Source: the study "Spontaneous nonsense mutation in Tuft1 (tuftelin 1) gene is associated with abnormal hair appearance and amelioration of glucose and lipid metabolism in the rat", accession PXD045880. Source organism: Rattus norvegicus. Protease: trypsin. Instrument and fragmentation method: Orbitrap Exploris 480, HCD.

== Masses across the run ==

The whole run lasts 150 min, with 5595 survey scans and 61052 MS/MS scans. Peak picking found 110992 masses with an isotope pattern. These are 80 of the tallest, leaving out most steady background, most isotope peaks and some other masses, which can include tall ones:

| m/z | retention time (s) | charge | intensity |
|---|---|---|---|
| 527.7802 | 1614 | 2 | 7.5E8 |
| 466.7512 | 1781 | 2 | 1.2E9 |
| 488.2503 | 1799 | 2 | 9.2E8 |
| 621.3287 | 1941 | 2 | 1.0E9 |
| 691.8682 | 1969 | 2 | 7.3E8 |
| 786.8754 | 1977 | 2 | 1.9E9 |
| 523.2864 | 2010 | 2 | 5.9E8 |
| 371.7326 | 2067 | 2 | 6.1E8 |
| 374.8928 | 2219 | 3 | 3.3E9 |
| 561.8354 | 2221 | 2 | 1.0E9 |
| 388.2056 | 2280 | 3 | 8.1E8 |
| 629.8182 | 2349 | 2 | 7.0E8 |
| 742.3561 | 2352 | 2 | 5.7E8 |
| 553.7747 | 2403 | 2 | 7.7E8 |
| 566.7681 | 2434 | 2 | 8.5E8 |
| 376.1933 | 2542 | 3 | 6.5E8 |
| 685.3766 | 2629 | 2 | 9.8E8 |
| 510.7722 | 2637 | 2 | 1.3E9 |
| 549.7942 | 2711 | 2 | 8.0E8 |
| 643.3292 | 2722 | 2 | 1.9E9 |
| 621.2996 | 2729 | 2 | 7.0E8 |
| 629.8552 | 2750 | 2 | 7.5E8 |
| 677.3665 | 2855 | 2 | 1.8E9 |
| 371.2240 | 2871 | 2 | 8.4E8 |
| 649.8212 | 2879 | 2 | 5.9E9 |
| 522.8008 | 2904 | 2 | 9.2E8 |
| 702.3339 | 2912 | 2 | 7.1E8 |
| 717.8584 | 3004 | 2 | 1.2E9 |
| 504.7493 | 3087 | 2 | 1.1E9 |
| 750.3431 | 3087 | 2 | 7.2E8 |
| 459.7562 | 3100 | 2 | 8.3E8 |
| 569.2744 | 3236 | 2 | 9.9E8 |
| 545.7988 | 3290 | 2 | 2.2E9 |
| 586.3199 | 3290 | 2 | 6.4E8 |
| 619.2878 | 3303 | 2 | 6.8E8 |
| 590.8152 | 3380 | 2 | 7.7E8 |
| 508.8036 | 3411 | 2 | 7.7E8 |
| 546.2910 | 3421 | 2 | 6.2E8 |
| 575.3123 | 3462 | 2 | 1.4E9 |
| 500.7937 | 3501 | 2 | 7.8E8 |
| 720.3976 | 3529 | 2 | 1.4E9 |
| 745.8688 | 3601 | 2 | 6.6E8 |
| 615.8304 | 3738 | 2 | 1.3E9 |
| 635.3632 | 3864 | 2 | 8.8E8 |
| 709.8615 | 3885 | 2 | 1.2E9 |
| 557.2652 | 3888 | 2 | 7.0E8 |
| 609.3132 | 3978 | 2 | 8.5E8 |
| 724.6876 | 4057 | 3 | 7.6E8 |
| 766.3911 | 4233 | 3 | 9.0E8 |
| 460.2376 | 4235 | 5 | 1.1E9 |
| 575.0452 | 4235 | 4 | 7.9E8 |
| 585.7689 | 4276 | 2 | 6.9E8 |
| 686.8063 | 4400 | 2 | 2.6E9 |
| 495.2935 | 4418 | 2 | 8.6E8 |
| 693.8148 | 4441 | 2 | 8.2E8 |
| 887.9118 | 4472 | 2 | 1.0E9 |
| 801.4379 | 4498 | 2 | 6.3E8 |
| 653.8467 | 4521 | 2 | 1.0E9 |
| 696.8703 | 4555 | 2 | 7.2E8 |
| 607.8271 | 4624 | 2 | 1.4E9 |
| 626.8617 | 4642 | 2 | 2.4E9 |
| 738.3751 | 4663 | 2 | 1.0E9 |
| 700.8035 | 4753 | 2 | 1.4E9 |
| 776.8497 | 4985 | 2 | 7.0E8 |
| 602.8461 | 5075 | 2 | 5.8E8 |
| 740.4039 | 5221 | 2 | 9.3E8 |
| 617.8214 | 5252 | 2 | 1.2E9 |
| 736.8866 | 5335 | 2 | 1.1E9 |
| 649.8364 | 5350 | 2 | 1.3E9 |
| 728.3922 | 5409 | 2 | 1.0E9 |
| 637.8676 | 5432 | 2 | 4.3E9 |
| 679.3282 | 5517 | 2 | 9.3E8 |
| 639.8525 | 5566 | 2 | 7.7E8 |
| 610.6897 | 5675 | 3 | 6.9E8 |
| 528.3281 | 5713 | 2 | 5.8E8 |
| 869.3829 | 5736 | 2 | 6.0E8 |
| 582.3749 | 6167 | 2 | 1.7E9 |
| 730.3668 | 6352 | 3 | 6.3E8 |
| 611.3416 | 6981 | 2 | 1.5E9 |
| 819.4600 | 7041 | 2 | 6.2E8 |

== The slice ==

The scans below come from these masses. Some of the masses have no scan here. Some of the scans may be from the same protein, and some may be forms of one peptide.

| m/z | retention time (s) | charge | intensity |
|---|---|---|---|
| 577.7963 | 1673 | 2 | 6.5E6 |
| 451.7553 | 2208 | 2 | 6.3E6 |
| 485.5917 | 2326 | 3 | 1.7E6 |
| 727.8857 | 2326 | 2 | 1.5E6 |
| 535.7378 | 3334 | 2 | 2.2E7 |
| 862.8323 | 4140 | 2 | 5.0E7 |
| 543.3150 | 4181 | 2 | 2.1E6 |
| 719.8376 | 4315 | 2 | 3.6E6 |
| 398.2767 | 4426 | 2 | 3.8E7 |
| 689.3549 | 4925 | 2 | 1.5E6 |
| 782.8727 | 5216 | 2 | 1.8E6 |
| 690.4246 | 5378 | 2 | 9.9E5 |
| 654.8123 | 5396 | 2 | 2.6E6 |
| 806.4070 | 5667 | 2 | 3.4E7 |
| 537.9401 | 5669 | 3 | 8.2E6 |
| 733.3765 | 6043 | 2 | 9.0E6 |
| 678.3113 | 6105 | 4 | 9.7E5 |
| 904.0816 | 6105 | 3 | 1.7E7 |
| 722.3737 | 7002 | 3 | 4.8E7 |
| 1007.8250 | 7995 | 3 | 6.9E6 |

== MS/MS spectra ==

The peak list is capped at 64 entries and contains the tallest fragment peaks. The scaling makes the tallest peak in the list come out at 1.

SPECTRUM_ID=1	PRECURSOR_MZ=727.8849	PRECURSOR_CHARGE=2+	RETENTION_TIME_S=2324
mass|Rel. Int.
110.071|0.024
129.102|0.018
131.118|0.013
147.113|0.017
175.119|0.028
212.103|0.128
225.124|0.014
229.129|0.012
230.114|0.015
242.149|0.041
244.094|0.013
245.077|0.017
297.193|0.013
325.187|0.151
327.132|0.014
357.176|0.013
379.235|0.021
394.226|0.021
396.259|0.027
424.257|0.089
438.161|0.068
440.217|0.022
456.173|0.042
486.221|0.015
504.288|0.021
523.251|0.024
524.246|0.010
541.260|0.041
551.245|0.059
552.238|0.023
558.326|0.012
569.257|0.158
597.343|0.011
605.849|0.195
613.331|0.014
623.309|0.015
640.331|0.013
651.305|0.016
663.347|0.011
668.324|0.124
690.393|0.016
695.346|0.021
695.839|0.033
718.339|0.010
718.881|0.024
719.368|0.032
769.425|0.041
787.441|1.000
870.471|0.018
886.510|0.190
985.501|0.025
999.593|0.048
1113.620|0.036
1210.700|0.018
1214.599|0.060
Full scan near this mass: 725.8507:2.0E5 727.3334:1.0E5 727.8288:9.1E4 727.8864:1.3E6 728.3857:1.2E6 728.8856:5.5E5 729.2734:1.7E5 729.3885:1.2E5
Matches:
1. EDPNLVPSVSNKR (99%)
Interpreted peaks:
| m/z | ion |
|---|---|
| 175.119 | y1 |
| 504.288 | y4 |
| 690.393 | y6 |
| 787.441 | y7 |
| 394.226 | y7(2+) |
| 886.510 | y8 |
| 999.593 | y9 |
| 1210.700 | y11 |
| 605.849 | y11(2+) |
| 245.077 | b2 |
| 456.173 | b4 |
| 569.257 | b5 |
| 668.324 | b6 |
| 769.425 | y7-18 |
| 597.343 | y11-17(2+) |
| 438.161 | b4-18 |
| 551.245 | b5-18 |
| 552.238 | b5-17 |
| 651.305 | b6-17 |
| 541.260 | a5 |
| 640.331 | a6 |
| 718.881 | precursor-18(2+) |
| 719.368 | precursor-17(2+) |
| 212.103 | PN internal |
| 325.187 | PNL internal |
| 327.132 | DPN internal |
| 424.257 | PNLV internal |
| 440.217 | DPNL internal |
| 613.331 | PSVSNK internal |

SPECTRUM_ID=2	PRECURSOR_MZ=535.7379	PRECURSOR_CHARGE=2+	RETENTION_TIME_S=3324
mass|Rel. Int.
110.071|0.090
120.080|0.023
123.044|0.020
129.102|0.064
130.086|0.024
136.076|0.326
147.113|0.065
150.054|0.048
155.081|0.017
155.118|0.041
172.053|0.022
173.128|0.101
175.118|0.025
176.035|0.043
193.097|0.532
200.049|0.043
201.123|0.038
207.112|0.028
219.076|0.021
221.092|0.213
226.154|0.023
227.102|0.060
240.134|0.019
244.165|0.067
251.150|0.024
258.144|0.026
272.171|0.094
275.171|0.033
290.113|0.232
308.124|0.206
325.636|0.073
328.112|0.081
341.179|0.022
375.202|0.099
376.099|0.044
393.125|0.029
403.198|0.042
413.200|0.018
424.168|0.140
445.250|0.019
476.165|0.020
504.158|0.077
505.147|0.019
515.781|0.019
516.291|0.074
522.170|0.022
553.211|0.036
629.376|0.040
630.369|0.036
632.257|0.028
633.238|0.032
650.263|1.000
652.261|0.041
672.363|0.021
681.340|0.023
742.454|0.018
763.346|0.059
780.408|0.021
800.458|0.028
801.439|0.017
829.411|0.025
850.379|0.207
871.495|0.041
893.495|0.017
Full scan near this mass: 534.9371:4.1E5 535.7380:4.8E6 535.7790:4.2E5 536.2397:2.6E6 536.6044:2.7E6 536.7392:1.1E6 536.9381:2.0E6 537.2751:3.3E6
Matches:
1. GYSIPEC(mmts)QK (99%)
Interpreted peaks:
| m/z | ion |
|---|---|
| 147.113 | y1 |
| 275.171 | y2 |
| 424.168 | y3 |
| 553.211 | y4 |
| 650.263 | y5 |
| 325.636 | y5(2+) |
| 763.346 | y6 |
| 850.379 | y7 |
| 221.092 | b2 |
| 308.124 | b3 |
| 129.102 | y1-18 |
| 130.086 | y1-17 |
| 258.144 | y2-17 |
| 632.257 | y5-18 |
| 633.238 | y5-17 |
| 290.113 | b3-18 |
| 403.198 | b4-18 |
| 193.097 | a2 |
| 173.128 | SI-28 internal |
| 201.123 | SI internal |
| 227.102 | PE internal |
| 376.099 | PEC(mmts) internal |
| 504.158 | PEC(mmts)Q internal |
| 136.076 | imm Y |

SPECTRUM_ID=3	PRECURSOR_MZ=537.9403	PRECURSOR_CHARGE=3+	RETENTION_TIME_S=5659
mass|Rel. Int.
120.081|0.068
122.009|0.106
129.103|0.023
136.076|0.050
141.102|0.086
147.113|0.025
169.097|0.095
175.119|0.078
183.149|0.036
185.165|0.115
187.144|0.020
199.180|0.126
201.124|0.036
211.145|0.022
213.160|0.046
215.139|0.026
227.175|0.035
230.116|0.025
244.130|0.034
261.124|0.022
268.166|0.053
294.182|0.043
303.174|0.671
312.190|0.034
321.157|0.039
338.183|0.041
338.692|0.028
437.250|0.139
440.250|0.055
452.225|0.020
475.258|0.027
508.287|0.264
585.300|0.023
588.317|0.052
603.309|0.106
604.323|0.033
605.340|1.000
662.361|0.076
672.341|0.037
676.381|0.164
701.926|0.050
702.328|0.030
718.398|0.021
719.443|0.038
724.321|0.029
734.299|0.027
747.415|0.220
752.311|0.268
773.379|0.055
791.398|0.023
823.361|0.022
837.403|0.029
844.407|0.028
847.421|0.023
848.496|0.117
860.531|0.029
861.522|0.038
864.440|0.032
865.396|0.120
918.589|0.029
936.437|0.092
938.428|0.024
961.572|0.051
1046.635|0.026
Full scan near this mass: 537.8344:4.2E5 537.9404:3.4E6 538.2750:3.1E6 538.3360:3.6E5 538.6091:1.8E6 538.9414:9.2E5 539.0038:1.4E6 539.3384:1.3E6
Matches:
1. YPITQC(mmts)LAAPAVYR (99%)
Interpreted peaks:
| m/z | ion |
|---|---|
| 175.119 | y1 |
| 338.183 | y2 |
| 437.250 | y3 |
| 508.287 | y4 |
| 605.340 | y5 |
| 303.174 | y5(2+) |
| 676.381 | y6 |
| 338.692 | y6(2+) |
| 747.415 | y7 |
| 261.124 | b2 |
| 475.258 | b4 |
| 603.309 | b5 |
| 752.311 | b6 |
| 865.396 | b7 |
| 936.437 | b8 |
| 321.157 | y2-17 |
| 588.317 | y5-17 |
| 585.300 | b5-18 |
| 734.299 | b6-18 |
| 724.321 | a6 |
| 837.403 | a7 |
| 141.102 | AP-28 internal |
| 169.097 | AP internal |
| 183.149 | PI-28 internal |
| 187.144 | IT-28 internal |
| 211.145 | PI internal |
| 215.139 | IT internal |
| 230.116 | TQ internal |
| 268.166 | PAV internal |
| 294.182 | PIT-18 internal |
| 312.190 | PIT internal |
| 440.250 | PITQ internal |
| 702.328 | PITQC(mmts)L internal |
| 136.076 | imm Y |

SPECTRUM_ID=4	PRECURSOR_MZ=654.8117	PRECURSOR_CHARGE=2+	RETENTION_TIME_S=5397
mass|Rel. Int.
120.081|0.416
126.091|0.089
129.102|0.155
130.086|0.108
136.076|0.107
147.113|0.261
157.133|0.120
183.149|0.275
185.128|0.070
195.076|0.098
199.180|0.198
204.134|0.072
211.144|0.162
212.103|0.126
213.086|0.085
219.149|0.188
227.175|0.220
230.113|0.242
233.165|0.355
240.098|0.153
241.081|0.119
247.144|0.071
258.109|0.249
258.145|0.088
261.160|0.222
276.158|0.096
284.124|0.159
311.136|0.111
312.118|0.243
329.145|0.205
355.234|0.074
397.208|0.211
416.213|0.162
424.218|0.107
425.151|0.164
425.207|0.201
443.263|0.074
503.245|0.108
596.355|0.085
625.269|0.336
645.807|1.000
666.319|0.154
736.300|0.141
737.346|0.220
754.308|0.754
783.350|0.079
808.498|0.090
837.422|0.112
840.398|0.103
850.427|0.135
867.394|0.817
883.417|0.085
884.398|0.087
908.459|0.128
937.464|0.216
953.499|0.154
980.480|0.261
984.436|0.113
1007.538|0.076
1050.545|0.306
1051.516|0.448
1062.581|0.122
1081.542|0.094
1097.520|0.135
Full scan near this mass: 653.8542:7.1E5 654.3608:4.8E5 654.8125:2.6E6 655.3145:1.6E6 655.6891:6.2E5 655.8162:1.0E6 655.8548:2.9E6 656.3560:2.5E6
Matches:
1. QEALIESLC(mmts)EK (99%)
Interpreted peaks:
| m/z | ion |
|---|---|
| 147.113 | y1 |
| 276.158 | y2 |
| 425.151 | y3 |
| 625.269 | y5 |
| 754.308 | y6 |
| 867.394 | y7 |
| 980.480 | y8 |
| 1051.516 | y9 |
| 258.109 | b2 |
| 329.145 | b3 |
| 129.102 | y1-18 |
| 130.086 | y1-17 |
| 258.145 | y2-18 |
| 736.300 | y6-18 |
| 240.098 | b2-18 |
| 241.081 | b2-17 |
| 311.136 | b3-18 |
| 312.118 | b3-17 |
| 424.218 | b4-18 |
| 425.207 | b4-17 |
| 230.113 | a2 |
| 645.807 | precursor-18(2+) |
| 157.133 | AL-28 internal |
| 185.128 | AL internal |
| 199.180 | LI-28 internal |
| 227.175 | LI internal |

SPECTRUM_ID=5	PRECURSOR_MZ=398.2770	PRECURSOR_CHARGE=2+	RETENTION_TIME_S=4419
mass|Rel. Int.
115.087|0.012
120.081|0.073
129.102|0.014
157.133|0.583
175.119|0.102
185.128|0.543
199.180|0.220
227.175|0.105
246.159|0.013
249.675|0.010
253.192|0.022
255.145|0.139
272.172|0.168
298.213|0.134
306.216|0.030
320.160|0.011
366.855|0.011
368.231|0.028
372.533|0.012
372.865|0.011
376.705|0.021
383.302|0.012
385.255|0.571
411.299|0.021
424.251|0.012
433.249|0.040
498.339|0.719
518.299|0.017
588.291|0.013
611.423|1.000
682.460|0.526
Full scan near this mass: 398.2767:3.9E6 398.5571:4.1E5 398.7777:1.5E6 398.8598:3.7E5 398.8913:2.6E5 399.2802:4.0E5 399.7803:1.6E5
Matches:
1. LALILPR (95%)
Interpreted peaks:
| m/z | ion |
|---|---|
| 175.119 | y1 |
| 272.172 | y2 |
| 385.255 | y3 |
| 498.339 | y4 |
| 249.675 | y4(2+) |
| 611.423 | y5 |
| 306.216 | y5(2+) |
| 682.460 | y6 |
| 185.128 | b2 |
| 298.213 | b3 |
| 411.299 | b4 |
| 255.145 | y2-17 |
| 368.231 | y3-17 |
| 157.133 | a2 |
| 383.302 | a4 |
| 199.180 | LI-28 internal |
| 227.175 | LI internal |

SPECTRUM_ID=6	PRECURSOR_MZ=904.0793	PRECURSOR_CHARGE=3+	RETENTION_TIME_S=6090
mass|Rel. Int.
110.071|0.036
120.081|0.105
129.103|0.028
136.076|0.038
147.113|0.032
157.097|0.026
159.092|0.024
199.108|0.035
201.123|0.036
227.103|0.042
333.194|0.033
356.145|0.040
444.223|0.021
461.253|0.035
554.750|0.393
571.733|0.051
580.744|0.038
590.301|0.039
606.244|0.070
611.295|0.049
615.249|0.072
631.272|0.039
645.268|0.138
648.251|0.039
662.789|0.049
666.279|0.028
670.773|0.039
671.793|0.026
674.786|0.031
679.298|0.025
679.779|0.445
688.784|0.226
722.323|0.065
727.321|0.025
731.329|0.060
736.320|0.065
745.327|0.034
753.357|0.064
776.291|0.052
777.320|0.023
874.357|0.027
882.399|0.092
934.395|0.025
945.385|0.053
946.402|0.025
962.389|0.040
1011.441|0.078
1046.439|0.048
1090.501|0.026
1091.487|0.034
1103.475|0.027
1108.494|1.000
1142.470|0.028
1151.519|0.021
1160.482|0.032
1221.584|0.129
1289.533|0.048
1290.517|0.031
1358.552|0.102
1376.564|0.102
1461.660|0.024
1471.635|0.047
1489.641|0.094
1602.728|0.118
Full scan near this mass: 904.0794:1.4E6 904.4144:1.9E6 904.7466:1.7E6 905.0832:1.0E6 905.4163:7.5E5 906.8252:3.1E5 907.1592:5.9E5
Matches:
1. FPTLEHC(mmts)ATGGESLLPEEYEQWK (99%)
Interpreted peaks:
| m/z | ion |
|---|---|
| 147.113 | y1 |
| 333.194 | y2 |
| 461.253 | y3 |
| 590.301 | y4 |
| 753.357 | y5 |
| 882.399 | y6 |
| 1011.441 | y7 |
| 1108.494 | y8 |
| 554.750 | y8(2+) |
| 1221.584 | y9 |
| 611.295 | y9(2+) |
| 874.357 | b7 |
| 945.385 | b8 |
| 1046.439 | b9 |
| 1103.475 | b10 |
| 1160.482 | b11 |
| 580.744 | b11(2+) |
| 1289.533 | b12 |
| 645.268 | b12(2+) |
| 1376.564 | b13 |
| 688.784 | b13(2+) |
| 1489.641 | b14 |
| 745.327 | b14(2+) |
| 1602.728 | b15 |
| 129.103 | y1-18 |
| 444.223 | y3-17 |
| 736.320 | y5-17 |
| 1090.501 | y8-18 |
| 1091.487 | y8-17 |
| 1142.470 | b11-18 |
| 571.733 | b11-18(2+) |
| 1358.552 | b13-18 |
| 679.779 | b13-18(2+) |
| 1471.635 | b14-18 |
| 199.108 | PT internal |
| 201.123 | SL internal |
| 227.103 | PE internal |
| 356.145 | PEE internal |
| 648.251 | PEEYE internal |
| 110.071 | imm H |
| 120.081 | imm F |
| 136.076 | imm Y |
| 159.092 | imm W |

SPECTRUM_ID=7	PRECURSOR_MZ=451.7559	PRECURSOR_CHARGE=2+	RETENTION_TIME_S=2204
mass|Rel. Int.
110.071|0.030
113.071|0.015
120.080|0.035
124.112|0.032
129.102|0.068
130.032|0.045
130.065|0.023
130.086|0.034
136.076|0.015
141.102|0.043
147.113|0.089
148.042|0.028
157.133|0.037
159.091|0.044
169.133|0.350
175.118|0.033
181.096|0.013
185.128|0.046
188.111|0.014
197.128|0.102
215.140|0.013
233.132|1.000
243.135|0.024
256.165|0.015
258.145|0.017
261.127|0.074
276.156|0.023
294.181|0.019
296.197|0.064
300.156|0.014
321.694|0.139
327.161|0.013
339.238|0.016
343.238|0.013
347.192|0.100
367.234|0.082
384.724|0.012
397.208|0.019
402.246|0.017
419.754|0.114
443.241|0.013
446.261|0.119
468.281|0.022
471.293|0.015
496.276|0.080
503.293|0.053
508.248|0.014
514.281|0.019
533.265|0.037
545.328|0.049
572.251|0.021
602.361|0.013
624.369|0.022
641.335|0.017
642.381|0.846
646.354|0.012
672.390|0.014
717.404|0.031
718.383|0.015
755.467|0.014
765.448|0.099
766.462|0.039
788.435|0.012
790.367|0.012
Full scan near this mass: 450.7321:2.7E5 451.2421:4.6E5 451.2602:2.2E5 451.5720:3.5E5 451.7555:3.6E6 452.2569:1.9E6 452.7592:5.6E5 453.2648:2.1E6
Matches:
1. M(ox)IPVVAEK (99%)
Interpreted peaks:
| m/z | ion |
|---|---|
| 147.113 | y1 |
| 276.156 | y2 |
| 347.192 | y3 |
| 446.261 | y4 |
| 545.328 | y5 |
| 642.381 | y6 |
| 321.694 | y6(2+) |
| 755.467 | y7 |
| 261.127 | b2 |
| 129.102 | y1-18 |
| 130.086 | y1-17 |
| 258.145 | y2-18 |
| 624.369 | y6-18 |
| 197.128 | b2-64 |
| 294.181 | b3-64 |
| 233.132 | a2 |
| 419.754 | precursor-64(2+) |
| 443.241 | precursor-17(2+) |
| 296.197 | PVV internal |
| 300.156 | VAE internal |
| 367.234 | PVVA internal |
| 496.276 | PVVAE internal |

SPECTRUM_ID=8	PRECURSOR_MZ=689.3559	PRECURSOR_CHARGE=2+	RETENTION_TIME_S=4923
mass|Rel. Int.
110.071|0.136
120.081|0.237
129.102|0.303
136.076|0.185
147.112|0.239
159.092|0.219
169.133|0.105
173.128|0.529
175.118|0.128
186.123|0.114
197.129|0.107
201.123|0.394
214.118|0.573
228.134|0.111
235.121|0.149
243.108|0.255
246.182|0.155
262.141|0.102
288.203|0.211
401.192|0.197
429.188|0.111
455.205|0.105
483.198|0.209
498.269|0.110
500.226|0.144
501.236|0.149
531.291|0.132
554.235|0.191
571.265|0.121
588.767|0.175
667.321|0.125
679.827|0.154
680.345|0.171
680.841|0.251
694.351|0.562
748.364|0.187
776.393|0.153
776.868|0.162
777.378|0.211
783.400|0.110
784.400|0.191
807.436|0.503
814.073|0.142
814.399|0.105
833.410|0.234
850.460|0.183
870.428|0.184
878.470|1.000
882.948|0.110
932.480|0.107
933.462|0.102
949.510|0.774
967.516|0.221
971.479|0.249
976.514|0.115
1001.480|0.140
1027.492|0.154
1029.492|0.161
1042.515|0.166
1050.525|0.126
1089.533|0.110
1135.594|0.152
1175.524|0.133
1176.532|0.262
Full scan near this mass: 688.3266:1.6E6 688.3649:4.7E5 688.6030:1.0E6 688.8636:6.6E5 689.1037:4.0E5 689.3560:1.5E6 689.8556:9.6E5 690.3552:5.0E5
Matches:
1. AGNWAAIYQDIR (90%)
Interpreted peaks:
| m/z | ion |
|---|---|
| 175.118 | y1 |
| 288.203 | y2 |
| 531.291 | y4 |
| 694.351 | y5 |
| 807.436 | y6 |
| 878.470 | y7 |
| 949.510 | y8 |
| 1135.594 | y9 |
| 243.108 | b3 |
| 429.188 | b4 |
| 500.226 | b5 |
| 571.265 | b6 |
| 932.480 | y8-17 |
| 483.198 | b5-17 |
| 554.235 | b6-17 |
| 667.321 | b7-17 |
| 401.192 | a4 |
| 680.345 | precursor-18(2+) |
| 680.841 | precursor-17(2+) |
| 136.076 | imm Y |
| 159.092 | imm W |

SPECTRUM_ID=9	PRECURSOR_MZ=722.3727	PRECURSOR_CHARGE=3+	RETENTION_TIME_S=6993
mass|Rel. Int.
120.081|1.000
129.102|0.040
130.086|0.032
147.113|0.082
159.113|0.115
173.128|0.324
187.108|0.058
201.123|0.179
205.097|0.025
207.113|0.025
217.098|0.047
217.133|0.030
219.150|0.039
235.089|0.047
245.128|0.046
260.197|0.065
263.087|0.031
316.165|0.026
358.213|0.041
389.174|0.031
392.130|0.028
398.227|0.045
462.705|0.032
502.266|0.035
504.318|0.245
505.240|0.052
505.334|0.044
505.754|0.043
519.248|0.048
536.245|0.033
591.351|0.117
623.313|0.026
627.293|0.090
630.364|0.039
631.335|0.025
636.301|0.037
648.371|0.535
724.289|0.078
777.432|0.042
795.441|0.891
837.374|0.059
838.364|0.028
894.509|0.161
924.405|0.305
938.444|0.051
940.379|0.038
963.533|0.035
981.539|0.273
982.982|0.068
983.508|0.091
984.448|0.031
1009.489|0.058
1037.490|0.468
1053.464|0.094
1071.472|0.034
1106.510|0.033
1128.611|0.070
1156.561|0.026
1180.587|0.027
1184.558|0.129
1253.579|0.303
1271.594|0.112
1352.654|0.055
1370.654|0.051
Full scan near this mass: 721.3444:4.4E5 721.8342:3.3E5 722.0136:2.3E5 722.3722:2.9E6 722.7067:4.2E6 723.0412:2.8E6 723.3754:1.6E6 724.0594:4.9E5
Matches:
1. TVIGDHGDELFSVFGSPFLK (60%)
2. TVIGDHGDEIFSVFGSPFLK (35%)
Interpreted peaks (top candidate):
| m/z | ion |
|---|---|
| 147.113 | y1 |
| 260.197 | y2 |
| 504.318 | y4 |
| 591.351 | y5 |
| 648.371 | y6 |
| 795.441 | y7 |
| 398.227 | y7(2+) |
| 894.509 | y8 |
| 981.539 | y9 |
| 1128.611 | y10 |
| 982.982 | y18(2+) |
| 201.123 | b2 |
| 623.313 | b6 |
| 924.405 | b9 |
| 462.705 | b9(2+) |
| 1037.490 | b10 |
| 519.248 | b10(2+) |
| 1184.558 | b11 |
| 1271.594 | b12 |
| 636.301 | b12(2+) |
| 1370.654 | b13 |
| 129.102 | y1-18 |
| 130.086 | y1-17 |
| 630.364 | y6-18 |
| 777.432 | y7-18 |
| 963.533 | y9-18 |
| 1253.579 | b12-18 |
| 627.293 | b12-18(2+) |
| 1352.654 | b13-18 |
| 173.128 | a2 |
| 1009.489 | a10 |
| 1156.561 | a11 |
| 159.113 | SV-28 internal |
| 187.108 | SV internal |
| 205.097 | FG internal |
| 217.133 | PF-28 internal |
| 245.128 | PF internal |
| 358.213 | PFL internal |
| 120.081 | imm F |

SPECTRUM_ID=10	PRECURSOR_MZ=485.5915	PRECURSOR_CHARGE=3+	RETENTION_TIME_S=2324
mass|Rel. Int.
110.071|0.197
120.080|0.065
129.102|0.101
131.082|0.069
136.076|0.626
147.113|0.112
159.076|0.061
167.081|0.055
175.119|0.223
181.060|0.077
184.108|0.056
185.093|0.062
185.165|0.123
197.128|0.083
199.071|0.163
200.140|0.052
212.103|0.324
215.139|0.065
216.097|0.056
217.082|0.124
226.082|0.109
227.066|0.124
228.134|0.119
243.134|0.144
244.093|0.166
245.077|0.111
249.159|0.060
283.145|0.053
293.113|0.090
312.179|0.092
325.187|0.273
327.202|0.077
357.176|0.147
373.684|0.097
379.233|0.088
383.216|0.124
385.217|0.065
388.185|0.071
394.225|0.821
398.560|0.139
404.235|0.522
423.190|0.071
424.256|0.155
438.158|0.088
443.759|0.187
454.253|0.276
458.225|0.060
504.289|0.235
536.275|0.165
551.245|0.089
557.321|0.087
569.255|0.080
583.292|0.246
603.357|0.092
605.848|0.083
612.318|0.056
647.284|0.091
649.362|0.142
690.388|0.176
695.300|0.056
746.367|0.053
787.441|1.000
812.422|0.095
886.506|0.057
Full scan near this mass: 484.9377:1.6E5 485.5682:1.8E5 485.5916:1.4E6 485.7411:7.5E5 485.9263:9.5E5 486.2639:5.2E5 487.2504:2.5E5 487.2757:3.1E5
The same neutral mass as scan 1, at another charge and at about the same time. The peaks in common include that scan's b5, y1, y4, y6, y7, y7(2+), y8 and y11(2+).
Matches:
1. EDPNLVPSVSNKR (99%)
Interpreted peaks:
| m/z | ion |
|---|---|
| 175.119 | y1 |
| 504.289 | y4 |
| 603.357 | y5 |
| 690.388 | y6 |
| 787.441 | y7 |
| 394.225 | y7(2+) |
| 886.506 | y8 |
| 443.759 | y8(2+) |
| 557.321 | y10(2+) |
| 605.848 | y11(2+) |
| 404.235 | y11(3+) |
| 245.077 | b2 |
| 569.255 | b5 |
| 385.217 | y7-18(2+) |
| 227.066 | b2-18 |
| 438.158 | b4-18 |
| 551.245 | b5-18 |
| 217.082 | a2 |
| 325.187 | PNL internal |
| 327.202 | NLV internal |
| 388.185 | SVSN internal |
| 424.256 | PNLV internal |

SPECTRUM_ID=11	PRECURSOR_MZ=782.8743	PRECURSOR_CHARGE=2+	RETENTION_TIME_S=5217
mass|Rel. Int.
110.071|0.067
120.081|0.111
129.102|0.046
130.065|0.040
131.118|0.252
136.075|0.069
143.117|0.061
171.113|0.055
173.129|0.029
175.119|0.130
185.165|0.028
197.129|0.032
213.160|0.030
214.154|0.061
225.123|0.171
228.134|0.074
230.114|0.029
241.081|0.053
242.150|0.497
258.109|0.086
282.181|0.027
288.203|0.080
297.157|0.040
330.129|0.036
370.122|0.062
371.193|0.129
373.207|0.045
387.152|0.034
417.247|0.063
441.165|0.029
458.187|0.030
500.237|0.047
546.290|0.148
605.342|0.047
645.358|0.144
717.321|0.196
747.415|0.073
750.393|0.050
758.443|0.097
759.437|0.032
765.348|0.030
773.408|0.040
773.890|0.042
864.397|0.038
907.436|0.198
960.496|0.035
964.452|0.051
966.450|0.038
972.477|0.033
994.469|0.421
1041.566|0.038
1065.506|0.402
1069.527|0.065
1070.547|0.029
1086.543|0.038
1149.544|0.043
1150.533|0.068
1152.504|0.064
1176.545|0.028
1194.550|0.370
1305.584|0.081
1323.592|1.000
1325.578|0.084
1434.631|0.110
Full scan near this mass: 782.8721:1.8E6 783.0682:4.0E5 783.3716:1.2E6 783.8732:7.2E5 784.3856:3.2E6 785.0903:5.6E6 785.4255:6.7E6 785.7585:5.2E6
Matches:
1. IQEEASC(mmts)LVEELR (99%)
Interpreted peaks:
| m/z | ion |
|---|---|
| 175.119 | y1 |
| 288.203 | y2 |
| 417.247 | y3 |
| 546.290 | y4 |
| 645.358 | y5 |
| 758.443 | y6 |
| 907.436 | y7 |
| 994.469 | y8 |
| 1065.506 | y9 |
| 1194.550 | y10 |
| 1323.592 | y11 |
| 242.150 | b2 |
| 371.193 | b3 |
| 500.237 | b4 |
| 1176.545 | y10-18 |
| 1305.584 | y11-18 |
| 1434.631 | y12-17 |
| 717.321 | y12-18(2+) |
| 225.123 | b2-17 |
| 214.154 | a2 |
| 185.165 | LV-28 internal |
| 213.160 | LV internal |
| 230.114 | QE-28 internal |
| 258.109 | QE internal |
| 330.129 | EEA internal |
| 387.152 | QEE internal |
| 458.187 | QEEA internal |

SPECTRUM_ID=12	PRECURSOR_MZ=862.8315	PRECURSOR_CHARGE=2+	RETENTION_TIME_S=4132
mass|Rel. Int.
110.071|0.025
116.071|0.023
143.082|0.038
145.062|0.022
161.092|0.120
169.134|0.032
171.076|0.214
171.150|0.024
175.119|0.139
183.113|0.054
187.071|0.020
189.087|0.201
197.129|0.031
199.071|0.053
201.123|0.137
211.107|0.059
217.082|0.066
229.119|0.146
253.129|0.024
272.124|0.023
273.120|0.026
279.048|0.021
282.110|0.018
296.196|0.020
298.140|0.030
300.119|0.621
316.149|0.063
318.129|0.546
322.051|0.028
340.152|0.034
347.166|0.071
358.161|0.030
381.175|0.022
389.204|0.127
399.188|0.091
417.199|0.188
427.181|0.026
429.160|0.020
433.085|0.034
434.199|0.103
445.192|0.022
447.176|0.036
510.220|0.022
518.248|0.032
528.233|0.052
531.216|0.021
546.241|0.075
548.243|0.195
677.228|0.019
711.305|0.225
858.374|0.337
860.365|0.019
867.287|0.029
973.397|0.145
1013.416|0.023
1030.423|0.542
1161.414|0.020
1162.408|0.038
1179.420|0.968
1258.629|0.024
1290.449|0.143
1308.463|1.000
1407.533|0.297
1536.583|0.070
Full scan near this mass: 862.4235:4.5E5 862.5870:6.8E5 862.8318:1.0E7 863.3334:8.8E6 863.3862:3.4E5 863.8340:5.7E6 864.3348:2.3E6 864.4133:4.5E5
Matches:
1. TSEVEC(mmts)GDFYNSGDR (99%)
Interpreted peaks:
| m/z | ion |
|---|---|
| 175.119 | y1 |
| 347.166 | y3 |
| 434.199 | y4 |
| 548.243 | y5 |
| 711.305 | y6 |
| 858.374 | y7 |
| 973.397 | y8 |
| 1030.423 | y9 |
| 1179.420 | y10 |
| 1308.463 | y11 |
| 1407.533 | y12 |
| 1536.583 | y13 |
| 189.087 | b2 |
| 318.129 | b3 |
| 417.199 | b4 |
| 546.241 | b5 |
| 867.287 | b8 |
| 273.120 | y2-17 |
| 531.216 | y5-17 |
| 1161.414 | y10-18 |
| 1290.449 | y11-18 |
| 171.076 | b2-18 |
| 300.119 | b3-18 |
| 399.188 | b4-18 |
| 528.233 | b5-18 |
| 677.228 | b6-18 |
| 161.092 | a2 |
| 389.204 | a4 |
| 518.248 | a5 |
| 145.062 | SG internal |
| 199.071 | SE-18 internal |
| 201.123 | EV-28 internal |
| 211.107 | EV-18 internal |
| 217.082 | SE internal |
| 229.119 | EV internal |
| 279.048 | EC(mmts) internal |
| 298.140 | SEV-18 internal |
| 316.149 | SEV internal |
| 322.051 | C(mmts)GD internal |
| 340.152 | EVE-18 internal |
| 358.161 | EVE internal |
| 445.192 | SEVE internal |

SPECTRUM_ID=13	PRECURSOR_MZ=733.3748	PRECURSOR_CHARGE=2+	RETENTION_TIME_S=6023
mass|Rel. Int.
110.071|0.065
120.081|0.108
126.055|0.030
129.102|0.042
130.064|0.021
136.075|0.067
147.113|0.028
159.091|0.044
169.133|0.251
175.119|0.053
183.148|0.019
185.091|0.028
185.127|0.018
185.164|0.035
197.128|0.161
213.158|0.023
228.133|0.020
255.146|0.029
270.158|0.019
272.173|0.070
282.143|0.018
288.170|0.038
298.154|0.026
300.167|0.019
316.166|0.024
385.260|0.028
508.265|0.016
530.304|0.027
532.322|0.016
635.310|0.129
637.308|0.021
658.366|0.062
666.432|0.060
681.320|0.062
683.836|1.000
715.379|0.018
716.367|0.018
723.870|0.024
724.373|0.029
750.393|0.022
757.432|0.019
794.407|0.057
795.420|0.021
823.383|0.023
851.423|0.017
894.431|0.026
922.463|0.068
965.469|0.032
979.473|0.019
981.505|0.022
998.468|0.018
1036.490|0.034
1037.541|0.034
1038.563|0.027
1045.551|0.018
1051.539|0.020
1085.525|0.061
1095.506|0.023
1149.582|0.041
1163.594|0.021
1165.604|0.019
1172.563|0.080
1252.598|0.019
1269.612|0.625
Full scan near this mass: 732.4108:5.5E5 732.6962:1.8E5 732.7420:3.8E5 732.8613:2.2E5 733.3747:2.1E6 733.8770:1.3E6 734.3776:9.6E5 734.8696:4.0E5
Matches:
1. VPPSYQLC(mmts)FIPR (99%)
Interpreted peaks:
| m/z | ion |
|---|---|
| 175.119 | y1 |
| 272.173 | y2 |
| 385.260 | y3 |
| 532.322 | y4 |
| 681.320 | y5 |
| 794.407 | y6 |
| 922.463 | y7 |
| 1085.525 | y8 |
| 1172.563 | y9 |
| 1269.612 | y10 |
| 635.310 | y10(2+) |
| 683.836 | y11(2+) |
| 197.128 | b2 |
| 255.146 | y2-17 |
| 1252.598 | y10-17 |
| 169.133 | a2 |
| 724.373 | precursor-18(2+) |
| 185.091 | PS internal |
| 282.143 | PPS internal |
| 120.081 | imm F |
| 136.075 | imm Y |

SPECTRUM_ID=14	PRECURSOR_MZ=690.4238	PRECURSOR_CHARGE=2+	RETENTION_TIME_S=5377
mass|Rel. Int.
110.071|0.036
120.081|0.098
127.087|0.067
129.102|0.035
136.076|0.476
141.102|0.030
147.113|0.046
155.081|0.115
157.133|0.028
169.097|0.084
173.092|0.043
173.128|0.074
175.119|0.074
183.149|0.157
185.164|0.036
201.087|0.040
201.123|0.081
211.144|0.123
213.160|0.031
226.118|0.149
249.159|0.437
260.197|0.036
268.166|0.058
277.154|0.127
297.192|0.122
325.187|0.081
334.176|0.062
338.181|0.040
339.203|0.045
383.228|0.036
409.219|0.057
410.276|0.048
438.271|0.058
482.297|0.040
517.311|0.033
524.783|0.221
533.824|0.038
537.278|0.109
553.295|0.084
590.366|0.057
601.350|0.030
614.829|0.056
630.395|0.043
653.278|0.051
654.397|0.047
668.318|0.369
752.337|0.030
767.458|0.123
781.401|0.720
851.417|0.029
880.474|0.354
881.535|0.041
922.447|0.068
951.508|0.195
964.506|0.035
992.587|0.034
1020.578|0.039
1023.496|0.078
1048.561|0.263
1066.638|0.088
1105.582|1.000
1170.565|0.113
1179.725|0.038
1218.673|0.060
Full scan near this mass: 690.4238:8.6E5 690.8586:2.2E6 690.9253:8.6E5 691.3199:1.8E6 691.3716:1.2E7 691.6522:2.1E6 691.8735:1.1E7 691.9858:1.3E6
Matches:
1. SIISVIHLVTAAR (90%)
Interpreted peaks:
| m/z | ion |
|---|---|
| 175.119 | y1 |
| 517.311 | y5 |
| 630.395 | y6 |
| 767.458 | y7 |
| 1066.638 | y10 |
| 533.824 | y10(2+) |
| 1179.725 | y11 |
| 590.366 | y11(2+) |
| 201.123 | b2 |
| 383.228 | b4-18 |
| 482.297 | b5-18 |
| 173.128 | a2 |
| 110.071 | imm H |
Likely interfering peptide: YLGPAVLMQAYR, charge 2, m/z 691.37; its peaks: b2 277.154, b3 334.176, y2 338.181, y3 409.219, y4 537.278, y5 668.318, y6 781.401, y7 880.474, y8 951.508, y9 1048.561, y10 1105.582, y11 1218.673

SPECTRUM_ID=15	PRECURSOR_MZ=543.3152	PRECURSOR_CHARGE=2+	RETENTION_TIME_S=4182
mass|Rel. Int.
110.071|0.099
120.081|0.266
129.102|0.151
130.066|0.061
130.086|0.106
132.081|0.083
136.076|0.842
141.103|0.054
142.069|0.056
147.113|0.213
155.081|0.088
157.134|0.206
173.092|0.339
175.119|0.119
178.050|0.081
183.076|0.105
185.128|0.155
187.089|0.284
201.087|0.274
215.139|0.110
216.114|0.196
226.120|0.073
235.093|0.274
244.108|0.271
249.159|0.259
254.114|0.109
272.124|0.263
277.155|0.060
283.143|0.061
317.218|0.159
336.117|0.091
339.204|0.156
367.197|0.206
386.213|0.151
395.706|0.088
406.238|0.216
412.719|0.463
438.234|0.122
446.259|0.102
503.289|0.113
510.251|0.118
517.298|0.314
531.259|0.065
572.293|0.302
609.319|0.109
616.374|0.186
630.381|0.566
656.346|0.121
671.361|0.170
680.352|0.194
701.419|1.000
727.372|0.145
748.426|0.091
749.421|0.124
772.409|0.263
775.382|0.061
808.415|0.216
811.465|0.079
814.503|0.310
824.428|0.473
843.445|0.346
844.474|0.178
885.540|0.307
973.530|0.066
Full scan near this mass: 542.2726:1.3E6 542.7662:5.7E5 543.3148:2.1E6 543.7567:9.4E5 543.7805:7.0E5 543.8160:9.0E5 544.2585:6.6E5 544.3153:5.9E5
Matches:
1. EAALALAEGLK (99%)
Interpreted peaks:
| m/z | ion |
|---|---|
| 147.113 | y1 |
| 317.218 | y3 |
| 446.259 | y4 |
| 517.298 | y5 |
| 630.381 | y6 |
| 701.419 | y7 |
| 814.503 | y8 |
| 885.540 | y9 |
| 201.087 | b2 |
| 272.124 | b3 |
| 129.102 | y1-18 |
| 130.086 | y1-17 |
| 183.076 | b2-18 |
| 254.114 | b3-18 |
| 367.197 | b4-18 |
| 438.234 | b5-18 |
| 808.415 | b9-18 |
| 173.092 | a2 |

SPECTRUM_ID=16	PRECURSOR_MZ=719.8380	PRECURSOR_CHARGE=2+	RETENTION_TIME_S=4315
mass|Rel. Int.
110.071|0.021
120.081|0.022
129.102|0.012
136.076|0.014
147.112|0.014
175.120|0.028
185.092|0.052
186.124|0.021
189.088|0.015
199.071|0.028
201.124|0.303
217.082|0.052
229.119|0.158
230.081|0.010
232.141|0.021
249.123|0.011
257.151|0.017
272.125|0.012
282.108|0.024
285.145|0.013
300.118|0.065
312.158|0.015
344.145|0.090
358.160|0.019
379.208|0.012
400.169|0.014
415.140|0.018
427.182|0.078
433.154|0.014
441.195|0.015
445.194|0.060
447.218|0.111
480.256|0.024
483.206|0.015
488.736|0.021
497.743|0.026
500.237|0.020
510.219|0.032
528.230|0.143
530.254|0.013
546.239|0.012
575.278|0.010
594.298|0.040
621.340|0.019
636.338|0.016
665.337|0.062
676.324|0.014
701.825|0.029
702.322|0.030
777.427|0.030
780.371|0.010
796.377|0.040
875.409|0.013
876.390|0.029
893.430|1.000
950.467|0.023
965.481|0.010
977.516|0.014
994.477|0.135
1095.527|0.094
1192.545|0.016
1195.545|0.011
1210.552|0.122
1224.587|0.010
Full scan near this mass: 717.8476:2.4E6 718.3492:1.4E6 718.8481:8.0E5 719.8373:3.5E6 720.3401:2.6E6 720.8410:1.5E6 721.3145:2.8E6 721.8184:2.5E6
Matches:
1. DIDTTPMANTFGR (99%)
Interpreted peaks:
| m/z | ion |
|---|---|
| 175.120 | y1 |
| 232.141 | y2 |
| 379.208 | y3 |
| 480.256 | y4 |
| 594.298 | y5 |
| 665.337 | y6 |
| 796.377 | y7 |
| 893.430 | y8 |
| 447.218 | y8(2+) |
| 994.477 | y9 |
| 497.743 | y9(2+) |
| 1095.527 | y10 |
| 1210.552 | y11 |
| 229.119 | b2 |
| 344.145 | b3 |
| 445.194 | b4 |
| 546.239 | b5 |
| 488.736 | y9-18(2+) |
| 1192.545 | y11-18 |
| 427.182 | b4-18 |
| 528.230 | b5-18 |
| 201.124 | a2 |
| 189.088 | DT-28 internal |
| 199.071 | DT-18 internal |
| 217.082 | DT internal |
| 249.123 | TF internal |
| 120.081 | imm F |

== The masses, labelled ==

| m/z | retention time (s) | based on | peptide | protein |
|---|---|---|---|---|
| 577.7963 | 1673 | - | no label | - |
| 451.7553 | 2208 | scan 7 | M(ox)IPVVAEK | Ces1d |
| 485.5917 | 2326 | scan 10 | EDPNLVPSVSNKR | Cox5b |
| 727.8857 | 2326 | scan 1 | EDPNLVPSVSNKR | Cox5b |
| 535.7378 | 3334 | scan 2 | GYSIPEC(mmts)QK | Cs |
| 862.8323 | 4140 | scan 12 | TSEVEC(mmts)GDFYNSGDR | Acsm1 |
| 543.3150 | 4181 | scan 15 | EAALALAEGLK | Dohh |
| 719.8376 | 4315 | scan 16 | DIDTTPMANTFGR | Cyp2c55 |
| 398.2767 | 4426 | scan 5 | LALILPR | Acsm1 |
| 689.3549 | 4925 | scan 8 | AGNWAAIYQDIR | Ptpn1 |
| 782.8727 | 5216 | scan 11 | IQEEASC(mmts)LVEELR | Cyp2c55 |
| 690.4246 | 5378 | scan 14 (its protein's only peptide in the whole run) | SIISVIHLVTAAR | Cdipt (rests on one peptide) |
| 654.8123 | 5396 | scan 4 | QEALIESLC(mmts)EK | Eif3m |
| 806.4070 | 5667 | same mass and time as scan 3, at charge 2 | YPITQC(mmts)LAAPAVYR | Acsm1 |
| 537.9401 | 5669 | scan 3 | YPITQC(mmts)LAAPAVYR | Acsm1 |
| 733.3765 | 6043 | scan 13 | VPPSYQLC(mmts)FIPR | Cyp2c55 |
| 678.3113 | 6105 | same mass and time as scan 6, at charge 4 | FPTLEHC(mmts)ATGGESLLPEEYEQWK | Acsm1 |
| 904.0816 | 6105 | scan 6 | FPTLEHC(mmts)ATGGESLLPEEYEQWK | Acsm1 |
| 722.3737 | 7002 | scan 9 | TVIGDHGDELFSVFGSPFLK (I or L uncertain) | Ces1d |
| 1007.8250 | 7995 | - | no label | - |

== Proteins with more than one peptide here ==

- Scans 3, 5, 6 and 12: 4 peptides of medium-chain acyl-CoA ligase (Acsm1, B5DFA3). These scans cover residues 114-120, 309-322, 334-356 and 439-453 of its 577 residues.
- Scans 7 and 9: 2 peptides of Carboxylesterase 1D (Ces1d, P16303). These scans cover residues 393-400 and 461-480 of its 565 residues.
- Scans 11, 13 and 16: 3 peptides of Cytochrome P450 2C55 (Cyp2c55, P33273). These scans cover residues 145-157 and 466-490 of its 490 residues.